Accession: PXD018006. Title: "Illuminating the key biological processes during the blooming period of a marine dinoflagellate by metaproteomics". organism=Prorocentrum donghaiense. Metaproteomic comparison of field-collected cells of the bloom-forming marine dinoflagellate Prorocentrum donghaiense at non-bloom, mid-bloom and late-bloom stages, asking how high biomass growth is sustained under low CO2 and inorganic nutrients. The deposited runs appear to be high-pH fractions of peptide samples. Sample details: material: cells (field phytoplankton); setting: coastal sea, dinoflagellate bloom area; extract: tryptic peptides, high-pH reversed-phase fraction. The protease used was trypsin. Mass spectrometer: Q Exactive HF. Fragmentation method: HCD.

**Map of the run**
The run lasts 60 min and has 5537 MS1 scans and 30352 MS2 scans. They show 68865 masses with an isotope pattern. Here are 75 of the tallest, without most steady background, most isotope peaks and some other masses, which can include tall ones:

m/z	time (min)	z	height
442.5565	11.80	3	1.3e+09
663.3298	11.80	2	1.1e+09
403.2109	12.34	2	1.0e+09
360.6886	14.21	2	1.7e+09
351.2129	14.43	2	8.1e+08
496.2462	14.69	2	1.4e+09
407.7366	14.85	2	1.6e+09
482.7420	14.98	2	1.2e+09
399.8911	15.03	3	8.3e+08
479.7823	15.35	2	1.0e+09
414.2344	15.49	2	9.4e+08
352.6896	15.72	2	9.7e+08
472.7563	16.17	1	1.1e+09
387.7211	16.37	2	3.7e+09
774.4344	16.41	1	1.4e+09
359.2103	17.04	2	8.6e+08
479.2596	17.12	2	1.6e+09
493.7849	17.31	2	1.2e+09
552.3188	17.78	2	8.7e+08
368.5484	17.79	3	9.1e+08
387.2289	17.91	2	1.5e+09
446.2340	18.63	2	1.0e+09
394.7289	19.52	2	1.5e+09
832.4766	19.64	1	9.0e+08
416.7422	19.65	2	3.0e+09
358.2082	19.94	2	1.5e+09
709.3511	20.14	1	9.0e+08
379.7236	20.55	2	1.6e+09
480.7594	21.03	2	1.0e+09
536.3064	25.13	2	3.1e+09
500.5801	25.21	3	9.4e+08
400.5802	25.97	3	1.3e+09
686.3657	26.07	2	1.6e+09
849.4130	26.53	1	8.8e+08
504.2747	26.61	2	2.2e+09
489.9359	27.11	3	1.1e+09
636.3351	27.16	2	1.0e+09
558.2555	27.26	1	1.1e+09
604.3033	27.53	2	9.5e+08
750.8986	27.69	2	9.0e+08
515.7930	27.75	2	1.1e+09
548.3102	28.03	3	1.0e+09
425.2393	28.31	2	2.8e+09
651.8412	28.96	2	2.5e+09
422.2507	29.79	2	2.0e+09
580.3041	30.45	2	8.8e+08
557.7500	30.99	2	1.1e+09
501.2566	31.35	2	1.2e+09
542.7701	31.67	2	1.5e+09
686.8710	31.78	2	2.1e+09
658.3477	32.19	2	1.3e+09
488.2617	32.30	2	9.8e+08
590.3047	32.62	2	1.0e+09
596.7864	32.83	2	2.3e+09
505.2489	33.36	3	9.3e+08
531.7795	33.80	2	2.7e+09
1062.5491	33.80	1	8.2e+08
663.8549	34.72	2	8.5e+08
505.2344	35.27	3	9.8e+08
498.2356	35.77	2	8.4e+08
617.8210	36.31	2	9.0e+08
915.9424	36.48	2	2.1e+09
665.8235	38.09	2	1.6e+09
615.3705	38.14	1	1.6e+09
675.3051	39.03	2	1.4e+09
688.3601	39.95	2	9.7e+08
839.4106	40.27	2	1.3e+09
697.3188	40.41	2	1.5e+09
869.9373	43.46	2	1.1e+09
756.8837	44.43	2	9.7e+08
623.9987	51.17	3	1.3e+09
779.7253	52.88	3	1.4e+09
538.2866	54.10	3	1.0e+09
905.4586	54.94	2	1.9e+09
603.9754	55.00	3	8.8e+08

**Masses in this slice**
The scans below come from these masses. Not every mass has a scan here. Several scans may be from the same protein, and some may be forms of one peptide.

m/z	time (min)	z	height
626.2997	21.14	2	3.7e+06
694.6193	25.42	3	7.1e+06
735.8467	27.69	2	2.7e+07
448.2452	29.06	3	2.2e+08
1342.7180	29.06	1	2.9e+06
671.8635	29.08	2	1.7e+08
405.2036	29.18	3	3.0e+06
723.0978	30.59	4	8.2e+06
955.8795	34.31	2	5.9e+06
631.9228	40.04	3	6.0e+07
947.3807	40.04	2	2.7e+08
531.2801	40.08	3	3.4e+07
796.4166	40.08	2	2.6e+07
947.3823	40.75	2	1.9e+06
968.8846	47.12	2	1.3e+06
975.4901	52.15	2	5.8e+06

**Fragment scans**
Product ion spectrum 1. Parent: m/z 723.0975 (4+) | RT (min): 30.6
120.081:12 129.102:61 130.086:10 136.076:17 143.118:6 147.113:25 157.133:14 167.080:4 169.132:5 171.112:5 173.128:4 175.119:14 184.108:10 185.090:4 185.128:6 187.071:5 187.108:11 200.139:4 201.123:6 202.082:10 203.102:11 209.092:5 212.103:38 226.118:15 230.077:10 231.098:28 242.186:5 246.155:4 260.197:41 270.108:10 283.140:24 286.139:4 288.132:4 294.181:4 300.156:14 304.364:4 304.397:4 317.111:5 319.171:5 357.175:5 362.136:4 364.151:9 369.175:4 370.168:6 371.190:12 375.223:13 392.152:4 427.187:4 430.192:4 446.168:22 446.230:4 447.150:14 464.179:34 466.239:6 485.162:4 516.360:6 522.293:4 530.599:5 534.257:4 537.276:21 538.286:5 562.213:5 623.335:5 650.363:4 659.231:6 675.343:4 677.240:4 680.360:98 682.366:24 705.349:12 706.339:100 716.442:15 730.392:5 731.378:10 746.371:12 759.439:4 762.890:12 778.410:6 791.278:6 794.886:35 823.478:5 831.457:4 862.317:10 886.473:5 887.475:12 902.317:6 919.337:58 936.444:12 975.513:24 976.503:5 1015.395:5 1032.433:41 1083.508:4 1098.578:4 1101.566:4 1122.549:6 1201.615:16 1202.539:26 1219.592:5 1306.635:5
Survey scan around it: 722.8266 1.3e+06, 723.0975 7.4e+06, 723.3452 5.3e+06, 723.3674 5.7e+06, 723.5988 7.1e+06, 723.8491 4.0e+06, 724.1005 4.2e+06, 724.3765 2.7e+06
ID: DPGDYENAGILGVPNASGPM(+15.99)SDAEGR(+14.02)K(+14.02)K
Confidence in the match: leaning
Other contenders: DPGDYENAGILGVPNASGPM(+15.99)SDAE(+14.02)GRK(+14.02)K (doubtful); DPGDYENAGILGVPNASGPM(+15.99)SDAE(+14.02)GR(+14.02)KK (doubtful)
Positional isomers that this scan does not fully resolve.
Source protein: Uncharacterized protein (PCOR1329_LOCUS7301, A0ABN9PZ34, Prorocentrum cordatum), if the peptide is right
Fragment assignments (first sequence):
129.102,y1-H2O
130.086,y1-NH3
136.076,imm(Y)
147.113,y1
185.090,a2
270.108,b3
283.140,internal PNA
370.168,internal PNAS
447.150,internal PM(+15.99)SD
516.360,y4
562.213,internal PGDYE
659.231,b6-H2O
677.240,b6
716.442,y6
746.371,y14++
762.890,y15-CH4SO++
791.278,b7
794.886,y15++
831.457,y7
862.317,b8
902.317,b9-NH3
919.337,b9
1015.395,b10-NH3
1032.433,b10
1201.615,y11-H2O
1202.539,b12
1219.592,y11
1306.635,y12

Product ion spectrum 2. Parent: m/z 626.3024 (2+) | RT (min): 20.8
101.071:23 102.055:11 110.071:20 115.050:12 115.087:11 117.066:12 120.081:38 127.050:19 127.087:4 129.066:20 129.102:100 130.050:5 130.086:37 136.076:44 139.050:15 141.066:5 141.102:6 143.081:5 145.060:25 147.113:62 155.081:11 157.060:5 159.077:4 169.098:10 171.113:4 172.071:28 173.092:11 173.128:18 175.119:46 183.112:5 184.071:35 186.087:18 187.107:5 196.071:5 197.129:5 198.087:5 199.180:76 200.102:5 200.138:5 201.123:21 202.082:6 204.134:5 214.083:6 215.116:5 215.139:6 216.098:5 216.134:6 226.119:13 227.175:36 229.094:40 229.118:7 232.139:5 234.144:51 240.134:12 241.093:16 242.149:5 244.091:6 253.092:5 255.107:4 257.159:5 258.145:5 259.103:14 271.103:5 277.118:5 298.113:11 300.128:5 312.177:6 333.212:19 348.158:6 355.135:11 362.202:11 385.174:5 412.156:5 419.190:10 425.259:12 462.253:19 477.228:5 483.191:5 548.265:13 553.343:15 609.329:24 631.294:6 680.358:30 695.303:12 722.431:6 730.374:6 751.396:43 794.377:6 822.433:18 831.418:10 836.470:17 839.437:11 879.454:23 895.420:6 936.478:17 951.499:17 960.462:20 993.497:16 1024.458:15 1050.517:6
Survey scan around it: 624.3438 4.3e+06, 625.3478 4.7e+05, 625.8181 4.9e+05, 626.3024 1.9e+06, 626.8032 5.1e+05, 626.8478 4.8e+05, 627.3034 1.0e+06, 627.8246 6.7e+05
ID: GSGGGGGAAAFEVSK
Confidence in the match: confident
Other contenders: none
Source protein: OBG-type G domain-containing protein (PCOR1329_LOCUS37257, A0ABN9TAK9, Prorocentrum cordatum)
Fragment assignments:
102.055,imm(E)
117.066,a2
120.081,imm(F)
127.050,b2-H2O
129.102,y1-H2O
130.086,y1-NH3
145.060,b2
147.113,y1
172.071,internal GGG
184.071,b3-H2O
186.087,internal GGA
200.102,internal GAA
202.082,b3
216.134,y2-H2O
229.094,internal GGGG
234.144,y2
241.093,b4-H2O
259.103,b4
298.113,b5-H2O
333.212,y3
355.135,b6-H2O
412.156,b7-H2O
419.190,internal AAFE
462.253,y4
483.191,b8-H2O
680.358,y6
751.396,y7
822.433,y8
879.454,y9
936.478,y10
993.497,y11
1050.517,y12

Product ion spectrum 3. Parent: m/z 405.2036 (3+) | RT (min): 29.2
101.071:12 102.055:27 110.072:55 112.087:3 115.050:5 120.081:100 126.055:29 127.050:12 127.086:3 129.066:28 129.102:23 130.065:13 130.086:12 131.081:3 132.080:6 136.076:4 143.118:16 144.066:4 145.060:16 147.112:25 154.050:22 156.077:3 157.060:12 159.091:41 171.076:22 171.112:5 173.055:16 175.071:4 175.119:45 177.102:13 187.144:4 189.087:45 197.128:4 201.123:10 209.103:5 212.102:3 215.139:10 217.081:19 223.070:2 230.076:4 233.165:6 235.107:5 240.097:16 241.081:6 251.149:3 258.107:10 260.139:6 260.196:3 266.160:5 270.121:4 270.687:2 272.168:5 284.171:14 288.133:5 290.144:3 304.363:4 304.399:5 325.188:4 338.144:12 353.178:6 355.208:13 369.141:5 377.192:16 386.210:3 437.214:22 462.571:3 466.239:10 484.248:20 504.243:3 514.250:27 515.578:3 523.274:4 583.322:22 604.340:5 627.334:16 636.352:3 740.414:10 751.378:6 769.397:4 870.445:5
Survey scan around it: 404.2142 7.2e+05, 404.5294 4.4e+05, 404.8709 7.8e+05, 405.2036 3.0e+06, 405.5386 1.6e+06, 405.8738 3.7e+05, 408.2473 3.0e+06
ID: DGGLTWVEAHK picked at isotope +1
Confidence in the match: confident
Other contenders: none
Source protein: VPS10 domain-containing protein (PCOR1329_LOCUS14515, A0ABN9QVC5, Prorocentrum cordatum)
Fragment assignments:
102.055,imm(E)
110.072,imm(H)
129.102,y1-H2O
130.086,y1-NH3
145.060,a2
147.112,y1
159.091,imm(W)
173.055,b2
230.076,b3
266.160,y2-H2O
284.171,y2
338.144,internal EAH
355.208,y3
437.214,internal VEAH
466.239,y4-H2O
484.248,y4
583.322,y5
769.397,y6
870.445,y7

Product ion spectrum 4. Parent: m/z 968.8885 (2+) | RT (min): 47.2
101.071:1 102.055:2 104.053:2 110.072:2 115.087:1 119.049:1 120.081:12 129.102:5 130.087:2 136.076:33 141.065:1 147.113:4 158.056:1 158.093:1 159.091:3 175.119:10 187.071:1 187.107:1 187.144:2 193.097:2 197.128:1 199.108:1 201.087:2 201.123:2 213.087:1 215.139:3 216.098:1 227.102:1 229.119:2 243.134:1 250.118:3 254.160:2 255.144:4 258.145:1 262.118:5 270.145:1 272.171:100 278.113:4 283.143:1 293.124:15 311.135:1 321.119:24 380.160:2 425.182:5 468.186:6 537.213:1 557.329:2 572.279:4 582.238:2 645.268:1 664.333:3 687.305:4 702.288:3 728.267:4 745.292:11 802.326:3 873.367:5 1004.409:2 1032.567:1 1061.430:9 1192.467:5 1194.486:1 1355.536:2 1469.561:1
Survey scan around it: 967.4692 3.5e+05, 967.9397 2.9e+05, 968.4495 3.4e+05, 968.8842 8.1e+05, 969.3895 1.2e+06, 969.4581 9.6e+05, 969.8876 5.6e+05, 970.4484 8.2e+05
ID: (+43.01)-GGYFNYMGMADDANDPR
Confidence in the match: fairly confident
Other contenders: none
Source protein: Uncharacterized protein (PCOR1329_LOCUS57802, A0ABN9VJQ2, Prorocentrum cordatum)
Fragment assignments:
104.053,imm(M)
120.081,imm(F)
136.076,imm(Y)
158.056,b2
158.093,y1-NH3
175.119,y1
187.071,internal AD
213.087,internal DP
250.118,internal NY-CO
254.160,y2-H2O
255.144,y2-NH3
262.118,internal FN
272.171,y2
278.113,internal NY
293.124,a3
321.119,b3
425.182,internal YFN
468.186,b4
572.279,y5
687.305,y6
728.267,b6-NH3
745.292,b6
802.326,y7
873.367,y8
1004.409,y9
1061.430,y10
1192.467,y11
1355.536,y12

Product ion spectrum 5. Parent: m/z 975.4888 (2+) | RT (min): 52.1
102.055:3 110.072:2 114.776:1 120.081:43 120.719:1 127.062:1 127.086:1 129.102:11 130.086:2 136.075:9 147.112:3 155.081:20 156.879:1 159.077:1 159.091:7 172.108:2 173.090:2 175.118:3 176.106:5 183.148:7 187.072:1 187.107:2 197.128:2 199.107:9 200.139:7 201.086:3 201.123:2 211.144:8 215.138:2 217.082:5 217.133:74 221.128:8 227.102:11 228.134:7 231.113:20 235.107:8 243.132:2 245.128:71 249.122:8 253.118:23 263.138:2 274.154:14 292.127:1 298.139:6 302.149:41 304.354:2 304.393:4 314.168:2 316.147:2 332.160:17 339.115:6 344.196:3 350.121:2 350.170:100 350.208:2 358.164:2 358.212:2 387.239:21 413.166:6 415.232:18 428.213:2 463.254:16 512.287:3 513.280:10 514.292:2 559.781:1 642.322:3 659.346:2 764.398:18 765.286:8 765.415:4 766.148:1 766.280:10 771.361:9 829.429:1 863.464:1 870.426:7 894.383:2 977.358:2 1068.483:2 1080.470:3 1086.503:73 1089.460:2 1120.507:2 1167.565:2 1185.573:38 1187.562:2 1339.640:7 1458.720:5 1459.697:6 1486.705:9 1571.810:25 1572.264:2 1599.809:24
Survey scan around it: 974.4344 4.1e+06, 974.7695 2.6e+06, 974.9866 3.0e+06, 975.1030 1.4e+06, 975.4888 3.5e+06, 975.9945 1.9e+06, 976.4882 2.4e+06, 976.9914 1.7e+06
ID: LRQDEEVTDVPGFLPFS picked at isotope +1
Confidence in the match: confident
Other contenders: none
Source protein: NAD(P)-binding domain-containing protein (PCOR1329_LOCUS19055, A0ABN9RAH8, Prorocentrum cordatum)
Fragment assignments:
102.055,imm(E)
120.081,imm(F)
127.086,internal PG-CO
155.081,internal PG
183.148,internal LP-CO
197.128,internal VP
201.123,internal VT
211.144,internal LP
217.082,internal TD
217.133,internal PF-CO
235.107,y2-H2O
245.128,internal PF
253.118,y2
298.139,internal VTD-H2O
302.149,internal PGF
316.147,internal VTD
332.160,y3-H2O
350.170,y3
358.212,internal FLP
415.232,internal PGFL
463.254,y4
512.287,internal PGFLP
513.280,b4
642.322,b5
764.398,y7
771.361,b6
863.464,y8
870.426,b7
1068.483,b9-H2O
1086.503,b9
1167.565,b10-H2O
1185.573,b10
1339.640,b12
1458.720,a13
1486.705,b13
1571.810,a14
1599.809,b14

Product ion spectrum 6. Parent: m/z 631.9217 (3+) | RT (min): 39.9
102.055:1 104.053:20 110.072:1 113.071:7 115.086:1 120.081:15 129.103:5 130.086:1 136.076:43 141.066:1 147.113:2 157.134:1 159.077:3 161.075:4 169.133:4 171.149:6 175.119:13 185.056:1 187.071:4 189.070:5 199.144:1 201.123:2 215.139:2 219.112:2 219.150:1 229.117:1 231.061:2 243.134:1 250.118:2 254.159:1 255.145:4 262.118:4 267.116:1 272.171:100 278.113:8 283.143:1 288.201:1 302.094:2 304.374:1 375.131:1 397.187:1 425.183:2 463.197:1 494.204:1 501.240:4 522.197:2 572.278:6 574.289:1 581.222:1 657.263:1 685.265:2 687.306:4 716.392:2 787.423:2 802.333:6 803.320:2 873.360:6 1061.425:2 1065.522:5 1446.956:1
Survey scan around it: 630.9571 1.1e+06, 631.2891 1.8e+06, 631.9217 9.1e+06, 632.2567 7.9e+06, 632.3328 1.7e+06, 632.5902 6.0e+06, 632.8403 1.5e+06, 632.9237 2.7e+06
Compared with scan 4, this peptide measures about 43.02 Da lighter. Recurring here: scan 4's y1, y2, y5, y6, y7, y8 and y10.
ID: GGYFNYMGMADDANDPR
Confidence in the match: confident
Other contenders: none
Source protein: Uncharacterized protein (PCOR1329_LOCUS57802, A0ABN9VJQ2, Prorocentrum cordatum)
Fragment assignments:
104.053,imm(M)
120.081,imm(F)
136.076,imm(Y)
159.077,internal AD-CO
161.075,internal MG-CO
175.119,y1
187.071,internal AD
189.070,internal MG
231.061,internal DD
250.118,a3
254.159,y2-H2O
255.145,y2-NH3
262.118,internal FN
272.171,y2
278.113,b3
375.131,internal GMAD
397.187,a4
425.183,b4
501.240,y4
522.197,b5-NH3
572.278,y5
685.265,b6-NH3
687.306,y6
802.333,y7
873.360,y8
1061.425,y10

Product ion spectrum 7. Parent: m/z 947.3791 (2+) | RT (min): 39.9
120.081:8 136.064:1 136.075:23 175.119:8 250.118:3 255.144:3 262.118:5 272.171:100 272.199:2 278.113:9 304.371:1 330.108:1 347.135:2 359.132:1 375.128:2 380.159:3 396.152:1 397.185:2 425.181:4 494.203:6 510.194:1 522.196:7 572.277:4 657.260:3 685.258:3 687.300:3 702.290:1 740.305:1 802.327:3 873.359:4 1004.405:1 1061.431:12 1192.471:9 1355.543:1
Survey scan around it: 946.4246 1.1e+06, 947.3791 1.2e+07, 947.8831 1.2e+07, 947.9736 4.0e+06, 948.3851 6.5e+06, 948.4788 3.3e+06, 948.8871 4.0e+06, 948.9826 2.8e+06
The same neutral mass as scan 6, in a different charge state and at about the same time. The peaks in common include scan 6's b4, y1, y2, y5, y6, y7, y8 and y10.
ID: GGYFNYMGMADDANDPR
Confidence in the match: confident
Other contenders: none
Source protein: Uncharacterized protein (PCOR1329_LOCUS57802, A0ABN9VJQ2, Prorocentrum cordatum)
Fragment assignments:
120.081,imm(F)
136.075,imm(Y)
175.119,y1
250.118,a3
255.144,y2-NH3
262.118,internal FN
272.171,y2
278.113,b3
397.185,a4
425.181,b4
522.196,b5-NH3
572.277,y5
685.258,b6-NH3
687.300,y6
702.290,b6
802.327,y7
873.359,y8
1004.405,y9
1061.431,y10
1192.471,y11
1355.543,y12

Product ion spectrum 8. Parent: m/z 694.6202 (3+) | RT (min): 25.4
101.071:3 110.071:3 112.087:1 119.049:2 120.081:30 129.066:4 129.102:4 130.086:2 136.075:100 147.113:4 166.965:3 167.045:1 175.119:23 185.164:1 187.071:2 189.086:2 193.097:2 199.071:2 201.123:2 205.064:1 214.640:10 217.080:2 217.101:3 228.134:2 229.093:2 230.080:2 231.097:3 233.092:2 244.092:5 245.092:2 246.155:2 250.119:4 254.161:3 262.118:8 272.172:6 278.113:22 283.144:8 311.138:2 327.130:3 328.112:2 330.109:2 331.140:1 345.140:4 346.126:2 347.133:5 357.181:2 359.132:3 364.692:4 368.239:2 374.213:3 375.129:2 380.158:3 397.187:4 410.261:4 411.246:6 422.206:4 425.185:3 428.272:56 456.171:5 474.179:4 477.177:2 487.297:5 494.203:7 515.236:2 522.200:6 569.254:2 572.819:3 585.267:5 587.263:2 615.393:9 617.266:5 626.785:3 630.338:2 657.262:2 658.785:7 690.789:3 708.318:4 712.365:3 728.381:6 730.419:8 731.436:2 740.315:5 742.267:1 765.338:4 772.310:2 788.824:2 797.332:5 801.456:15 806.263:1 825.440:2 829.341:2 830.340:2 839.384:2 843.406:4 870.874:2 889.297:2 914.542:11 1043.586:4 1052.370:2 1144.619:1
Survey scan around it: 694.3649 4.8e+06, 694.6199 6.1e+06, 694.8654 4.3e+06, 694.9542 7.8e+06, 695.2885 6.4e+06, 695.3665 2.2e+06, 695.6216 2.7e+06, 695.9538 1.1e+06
Against scan 7, the neutral mass is about 188.10 Da heavier. The peaks in common include scan 7's b3, b4 and y1.
ID: GGYFNYM(+15.99)GM(+15.99)ADDANDPRR
Confidence in the match: confident
Other contenders: none
Source protein: Uncharacterized protein (PCOR1329_LOCUS57802, A0ABN9VJQ2, Prorocentrum cordatum)
Fragment assignments:
112.087,imm(R-NH3)
120.081,imm(F)
136.075,imm(Y)
175.119,y1
187.071,internal AD
205.064,internal M(+15.99)G
214.640,y3++
250.119,a3
254.161,internal PR
262.118,internal FN
278.113,b3
283.144,internal YF-CO
311.138,internal YF
327.130,internal NDP
364.692,y6++
397.187,a4
410.261,y3-H2O
411.246,y3-NH3
422.206,y7++
425.185,b4
428.272,y3
515.236,y9++
522.200,b5-NH3
585.267,y11-CH4SO++
617.266,y11++
658.785,y12-CH4SO++
690.789,y12++
728.381,y6
740.315,y13-CH4SO++
772.310,y13++
797.332,y14-CH4SO++
829.341,y14++
843.406,y7

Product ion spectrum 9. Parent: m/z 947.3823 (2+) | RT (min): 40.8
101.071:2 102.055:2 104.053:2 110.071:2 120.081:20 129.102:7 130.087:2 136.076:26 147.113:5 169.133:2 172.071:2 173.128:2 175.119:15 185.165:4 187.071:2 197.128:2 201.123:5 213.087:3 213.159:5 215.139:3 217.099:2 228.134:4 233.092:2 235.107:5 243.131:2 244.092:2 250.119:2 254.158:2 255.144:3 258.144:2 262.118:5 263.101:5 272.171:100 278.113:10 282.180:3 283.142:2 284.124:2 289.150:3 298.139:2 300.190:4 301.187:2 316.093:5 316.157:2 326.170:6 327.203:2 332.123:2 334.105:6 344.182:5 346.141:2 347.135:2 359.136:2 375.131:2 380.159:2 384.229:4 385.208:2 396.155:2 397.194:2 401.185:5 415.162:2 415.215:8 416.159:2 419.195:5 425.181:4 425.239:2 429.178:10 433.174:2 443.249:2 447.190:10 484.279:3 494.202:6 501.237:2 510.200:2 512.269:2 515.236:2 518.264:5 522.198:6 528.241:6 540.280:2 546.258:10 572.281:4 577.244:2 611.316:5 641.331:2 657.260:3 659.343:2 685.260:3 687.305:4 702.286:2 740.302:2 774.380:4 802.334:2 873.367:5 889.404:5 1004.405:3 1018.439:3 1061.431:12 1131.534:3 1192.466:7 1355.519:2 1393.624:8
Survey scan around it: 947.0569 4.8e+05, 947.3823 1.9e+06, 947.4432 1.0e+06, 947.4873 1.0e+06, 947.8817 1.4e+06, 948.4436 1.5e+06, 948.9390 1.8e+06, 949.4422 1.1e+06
Same precursor as scan 7. The peaks in common include that scan's y5, y6, y7, y8, y9, y10, y11 and y12.
ID: GGYFNYMGMADDANDPR
Confidence in the match: confident
Other contenders: none
Source protein: Uncharacterized protein (PCOR1329_LOCUS57802, A0ABN9VJQ2, Prorocentrum cordatum)
Fragment assignments:
104.053,imm(M)
120.081,imm(F)
136.076,imm(Y)
175.119,y1
187.071,internal AD
213.087,internal DP
250.119,a3
255.144,y2-NH3
262.118,internal FN
272.171,y2
278.113,b3
375.131,internal GMAD
425.181,b4
501.237,y4
522.198,b5-NH3
572.281,y5
685.260,b6-NH3
687.305,y6
702.286,b6
802.334,y7
873.367,y8
1004.405,y9
1061.431,y10
1192.466,y11
1355.519,y12

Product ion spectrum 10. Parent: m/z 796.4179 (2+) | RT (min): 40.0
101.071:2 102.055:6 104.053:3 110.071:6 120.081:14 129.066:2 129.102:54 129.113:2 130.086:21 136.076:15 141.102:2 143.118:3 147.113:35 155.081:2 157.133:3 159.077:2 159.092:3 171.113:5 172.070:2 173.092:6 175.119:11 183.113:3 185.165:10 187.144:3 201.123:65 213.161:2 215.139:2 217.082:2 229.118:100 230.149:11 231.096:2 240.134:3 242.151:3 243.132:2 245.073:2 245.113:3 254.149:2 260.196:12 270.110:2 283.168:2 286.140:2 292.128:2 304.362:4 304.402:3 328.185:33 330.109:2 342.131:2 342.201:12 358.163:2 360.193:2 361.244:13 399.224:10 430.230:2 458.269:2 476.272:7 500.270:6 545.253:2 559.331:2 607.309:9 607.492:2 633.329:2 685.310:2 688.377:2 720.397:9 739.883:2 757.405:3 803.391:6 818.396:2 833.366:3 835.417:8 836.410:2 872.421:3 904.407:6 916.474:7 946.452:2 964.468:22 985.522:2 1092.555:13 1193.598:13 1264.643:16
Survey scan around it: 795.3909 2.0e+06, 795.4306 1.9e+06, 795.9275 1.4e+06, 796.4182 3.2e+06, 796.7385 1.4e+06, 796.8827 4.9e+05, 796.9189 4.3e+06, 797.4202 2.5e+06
ID: DLVATKEDIMDTLK
Confidence in the match: confident
Other contenders: none
Source protein: Uncharacterized protein (PCOR1329_LOCUS78555, A0ABN9XTB9, Prorocentrum cordatum)
Fragment assignments:
102.055,imm(E)
104.053,imm(M)
129.102,y1-H2O
130.086,y1-NH3
143.118,internal VA-CO
147.113,y1
155.081,internal AT-H2O
171.113,internal VA
173.092,internal AT
185.165,internal LV-CO
187.144,internal TL-CO
201.123,a2
213.161,internal LV
215.139,internal TL
217.082,internal DT
229.118,b2
230.149,internal TK
260.196,y2
328.185,b3
361.244,y3
399.224,b4
430.230,internal ATKE
476.272,y4
500.270,b5
607.309,y5
720.397,y6
757.405,b7
818.396,y7-NH3
835.417,y7
872.421,b8
946.452,y8-H2O
964.468,y8
985.522,b9
1092.555,y9
1193.598,y10
1264.643,y11

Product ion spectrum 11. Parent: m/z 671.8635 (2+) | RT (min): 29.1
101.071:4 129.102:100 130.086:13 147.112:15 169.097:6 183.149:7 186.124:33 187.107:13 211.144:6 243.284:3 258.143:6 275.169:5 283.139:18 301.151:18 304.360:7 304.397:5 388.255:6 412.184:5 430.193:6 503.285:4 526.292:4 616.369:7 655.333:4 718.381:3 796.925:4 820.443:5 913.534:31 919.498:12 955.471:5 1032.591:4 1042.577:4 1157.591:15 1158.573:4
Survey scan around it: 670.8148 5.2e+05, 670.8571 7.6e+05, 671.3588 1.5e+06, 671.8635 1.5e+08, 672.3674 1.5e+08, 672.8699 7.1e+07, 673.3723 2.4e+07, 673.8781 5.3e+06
ID: GKDEPSILDLQK
Confidence in the match: confident
Other contenders: none
Source protein: a variant or close relative of Superoxide dismutase [Fe] (PCOR1329_LOCUS74928, A0ABN9XBY3, Prorocentrum cordatum)
Fragment assignments:
101.071,imm(Q)
129.102,y1-H2O
130.086,y1-NH3
147.112,y1
169.097,b2-NH3
186.124,b2
258.143,y2-NH3
275.169,y2
283.139,b3-H2O
301.151,b3
388.255,y3
412.184,b4-H2O
430.193,b4
503.285,y4
616.369,y5
913.534,y8
955.471,b9
1042.577,y9
1157.591,y10

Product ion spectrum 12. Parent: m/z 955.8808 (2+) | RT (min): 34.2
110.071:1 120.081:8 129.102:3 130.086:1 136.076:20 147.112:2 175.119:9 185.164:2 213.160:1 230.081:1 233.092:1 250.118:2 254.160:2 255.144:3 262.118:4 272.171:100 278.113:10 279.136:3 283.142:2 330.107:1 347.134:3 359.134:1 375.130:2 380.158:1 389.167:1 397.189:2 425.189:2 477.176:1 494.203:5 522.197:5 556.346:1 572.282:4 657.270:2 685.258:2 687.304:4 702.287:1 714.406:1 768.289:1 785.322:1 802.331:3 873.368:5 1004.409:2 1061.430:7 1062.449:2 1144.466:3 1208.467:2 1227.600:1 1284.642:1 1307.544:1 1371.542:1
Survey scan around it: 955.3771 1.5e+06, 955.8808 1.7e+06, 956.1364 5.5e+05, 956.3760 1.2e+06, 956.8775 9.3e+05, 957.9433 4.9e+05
ID: GGYFNYM(+15.99)GMADDANDPR picked at isotope +1
Confidence in the match: confident
Other contenders: none
Source protein: Uncharacterized protein (PCOR1329_LOCUS57802, A0ABN9VJQ2, Prorocentrum cordatum)
Fragment assignments:
120.081,imm(F)
136.076,imm(Y)
175.119,y1
250.118,a3
254.160,y2-H2O
255.144,y2-NH3
262.118,internal FN
272.171,y2
278.113,b3
375.130,internal GMAD
522.197,b5-NH3
572.282,y5
685.258,b6-NH3
687.304,y6
702.287,b6
785.322,b7-CH4SO
802.331,y7
873.368,y8
1004.409,y9
1061.430,y10
1144.466,y11-CH4SO
1208.467,y11

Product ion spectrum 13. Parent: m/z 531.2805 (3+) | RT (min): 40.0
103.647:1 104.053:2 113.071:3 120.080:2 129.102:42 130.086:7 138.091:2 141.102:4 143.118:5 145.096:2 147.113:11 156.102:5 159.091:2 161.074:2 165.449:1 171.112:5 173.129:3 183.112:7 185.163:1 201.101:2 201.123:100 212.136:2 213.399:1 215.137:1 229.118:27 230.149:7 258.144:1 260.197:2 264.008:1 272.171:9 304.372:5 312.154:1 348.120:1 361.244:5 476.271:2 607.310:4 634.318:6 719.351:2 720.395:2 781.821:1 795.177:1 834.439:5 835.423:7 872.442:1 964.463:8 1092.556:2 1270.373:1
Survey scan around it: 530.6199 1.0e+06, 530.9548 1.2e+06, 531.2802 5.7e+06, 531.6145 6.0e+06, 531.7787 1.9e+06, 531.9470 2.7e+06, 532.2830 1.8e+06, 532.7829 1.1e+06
Same neutral mass as scan 10, in a different charge state and at about the same time. Shared peaks include that scan's y2, y3, y4, y5, y6, y7, y8 and y9.
ID: DLVATKEDIMDTLK
Confidence in the match: confident
Other contenders: none
Source protein: Uncharacterized protein (PCOR1329_LOCUS78555, A0ABN9XTB9, Prorocentrum cordatum)
Fragment assignments:
104.053,imm(M)
129.102,y1-H2O
130.086,y1-NH3
143.118,internal VA-CO
147.113,y1
171.112,internal VA
201.123,a2
215.137,internal TL
229.118,b2
230.149,internal TK
258.144,internal KE
260.197,y2
348.120,internal MDT
361.244,y3
476.271,y4
607.310,y5
720.395,y6
835.423,y7
872.442,b8
964.463,y8
1092.556,y9

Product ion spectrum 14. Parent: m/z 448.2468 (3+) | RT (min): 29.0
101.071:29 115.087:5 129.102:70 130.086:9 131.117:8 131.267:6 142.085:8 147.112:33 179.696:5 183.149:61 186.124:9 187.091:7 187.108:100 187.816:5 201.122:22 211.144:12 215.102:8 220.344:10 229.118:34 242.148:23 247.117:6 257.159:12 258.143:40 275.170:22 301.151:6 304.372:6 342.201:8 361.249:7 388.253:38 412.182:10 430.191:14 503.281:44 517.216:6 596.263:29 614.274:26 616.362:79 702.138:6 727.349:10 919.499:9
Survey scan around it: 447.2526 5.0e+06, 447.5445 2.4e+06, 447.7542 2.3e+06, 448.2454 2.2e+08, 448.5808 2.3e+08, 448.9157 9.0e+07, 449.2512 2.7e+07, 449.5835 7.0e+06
The same neutral mass as scan 11, at another charge and at about the same time. The peaks in common include scan 11's b2, b3, b4, y1, y2, y3, y4 and y5.
ID: GKDEPSILDLQK
Confidence in the match: confident
Other contenders: none
Source protein: a variant or close relative of Superoxide dismutase [Fe] (PCOR1329_LOCUS74928, A0ABN9XBY3, Prorocentrum cordatum)
Fragment assignments:
101.071,imm(Q)
129.102,y1-H2O
130.086,y1-NH3
147.112,y1
186.124,b2
201.122,internal SI
229.118,internal LD
242.148,internal LQ
257.159,y2-H2O
258.143,y2-NH3
275.170,y2
301.151,b3
342.201,internal ILD
388.253,y3
412.182,b4-H2O
430.191,b4
503.281,y4
596.263,b6-H2O
614.274,b6
616.362,y5
727.349,b7

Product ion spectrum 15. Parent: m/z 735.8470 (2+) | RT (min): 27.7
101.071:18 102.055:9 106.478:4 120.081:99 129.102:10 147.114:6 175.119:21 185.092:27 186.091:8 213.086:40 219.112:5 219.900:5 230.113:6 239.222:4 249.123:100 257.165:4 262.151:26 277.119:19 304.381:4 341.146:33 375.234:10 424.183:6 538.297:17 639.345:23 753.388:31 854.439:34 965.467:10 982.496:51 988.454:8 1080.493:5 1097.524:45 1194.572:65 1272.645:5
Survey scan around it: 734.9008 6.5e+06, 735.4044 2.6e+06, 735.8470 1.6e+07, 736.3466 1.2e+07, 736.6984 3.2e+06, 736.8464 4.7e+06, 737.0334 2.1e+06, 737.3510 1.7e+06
ID: FEPDQTNTYLSR
Confidence in the match: confident
Other contenders: none
Source protein: VPS10 domain-containing protein (PCOR1329_LOCUS14515, A0ABN9QVC5, Prorocentrum cordatum)
Fragment assignments:
101.071,imm(Q)
102.055,imm(E)
120.081,imm(F)
175.119,y1
185.092,internal PD-CO
213.086,internal PD
230.113,internal QT
249.123,a2
262.151,y2
277.119,b2
341.146,internal PDQ
375.234,y3
538.297,y4
639.345,y5
753.388,y6
854.439,y7
965.467,y8-NH3
982.496,y8
1080.493,y9-NH3
1097.524,y9
1194.572,y10

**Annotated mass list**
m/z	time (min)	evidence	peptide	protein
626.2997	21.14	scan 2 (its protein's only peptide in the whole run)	GSGGGGGAAAFEVSK	OBG-type G domain-containing protein (A0ABN9TAK9) (rests on one peptide)
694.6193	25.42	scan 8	GGYFNYM(+15.99)GM(+15.99)ADDANDPRR	Uncharacterized protein (A0ABN9VJQ2)
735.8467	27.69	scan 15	FEPDQTNTYLSR	VPS10 domain-containing protein (A0ABN9QVC5)
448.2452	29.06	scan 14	GKDEPSILDLQK	a variant or close relative of Superoxide dismutase [Fe] (A0ABN9XBY3)
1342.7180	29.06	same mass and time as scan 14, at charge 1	GKDEPSILDLQK	a variant or close relative of Superoxide dismutase [Fe] (A0ABN9XBY3)
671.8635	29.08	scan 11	GKDEPSILDLQK	a variant or close relative of Superoxide dismutase [Fe] (A0ABN9XBY3)
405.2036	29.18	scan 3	DGGLTWVEAHK picked at isotope +1	VPS10 domain-containing protein (A0ABN9QVC5)
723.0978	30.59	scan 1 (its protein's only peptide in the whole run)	DPGDYENAGILGVPNASGPM(+15.99)SDAEGR(+14.02)K(+14.02)K (uncertain)	Uncharacterized protein (A0ABN9PZ34), if the peptide is right (rests on one peptide)
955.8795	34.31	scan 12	GGYFNYM(+15.99)GMADDANDPR picked at isotope +1	Uncharacterized protein (A0ABN9VJQ2)
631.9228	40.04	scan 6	GGYFNYMGMADDANDPR	Uncharacterized protein (A0ABN9VJQ2)
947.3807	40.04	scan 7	GGYFNYMGMADDANDPR	Uncharacterized protein (A0ABN9VJQ2)
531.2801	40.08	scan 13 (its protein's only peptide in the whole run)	DLVATKEDIMDTLK	Uncharacterized protein (A0ABN9XTB9) (rests on one peptide)
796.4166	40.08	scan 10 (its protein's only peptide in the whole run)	DLVATKEDIMDTLK	Uncharacterized protein (A0ABN9XTB9) (rests on one peptide)
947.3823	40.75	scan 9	GGYFNYMGMADDANDPR	Uncharacterized protein (A0ABN9VJQ2)
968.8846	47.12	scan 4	(+43.01)-GGYFNYMGMADDANDPR	Uncharacterized protein (A0ABN9VJQ2)
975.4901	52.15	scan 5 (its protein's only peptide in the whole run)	LRQDEEVTDVPGFLPFS picked at isotope +1	NAD(P)-binding domain-containing protein (A0ABN9RAH8) (rests on one peptide)

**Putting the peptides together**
- Scans 3 and 15: 2 peptides of VPS10 domain-containing protein (PCOR1329_LOCUS14515, A0ABN9QVC5, Prorocentrum cordatum). These scans cover residues 86-108 of its 465 residues.
- Scans 4, 6, 7, 8, 9 and 12: 2 peptides of Uncharacterized protein (PCOR1329_LOCUS57802, A0ABN9VJQ2, Prorocentrum cordatum). These scans cover residues 181-198 of its 239 residues.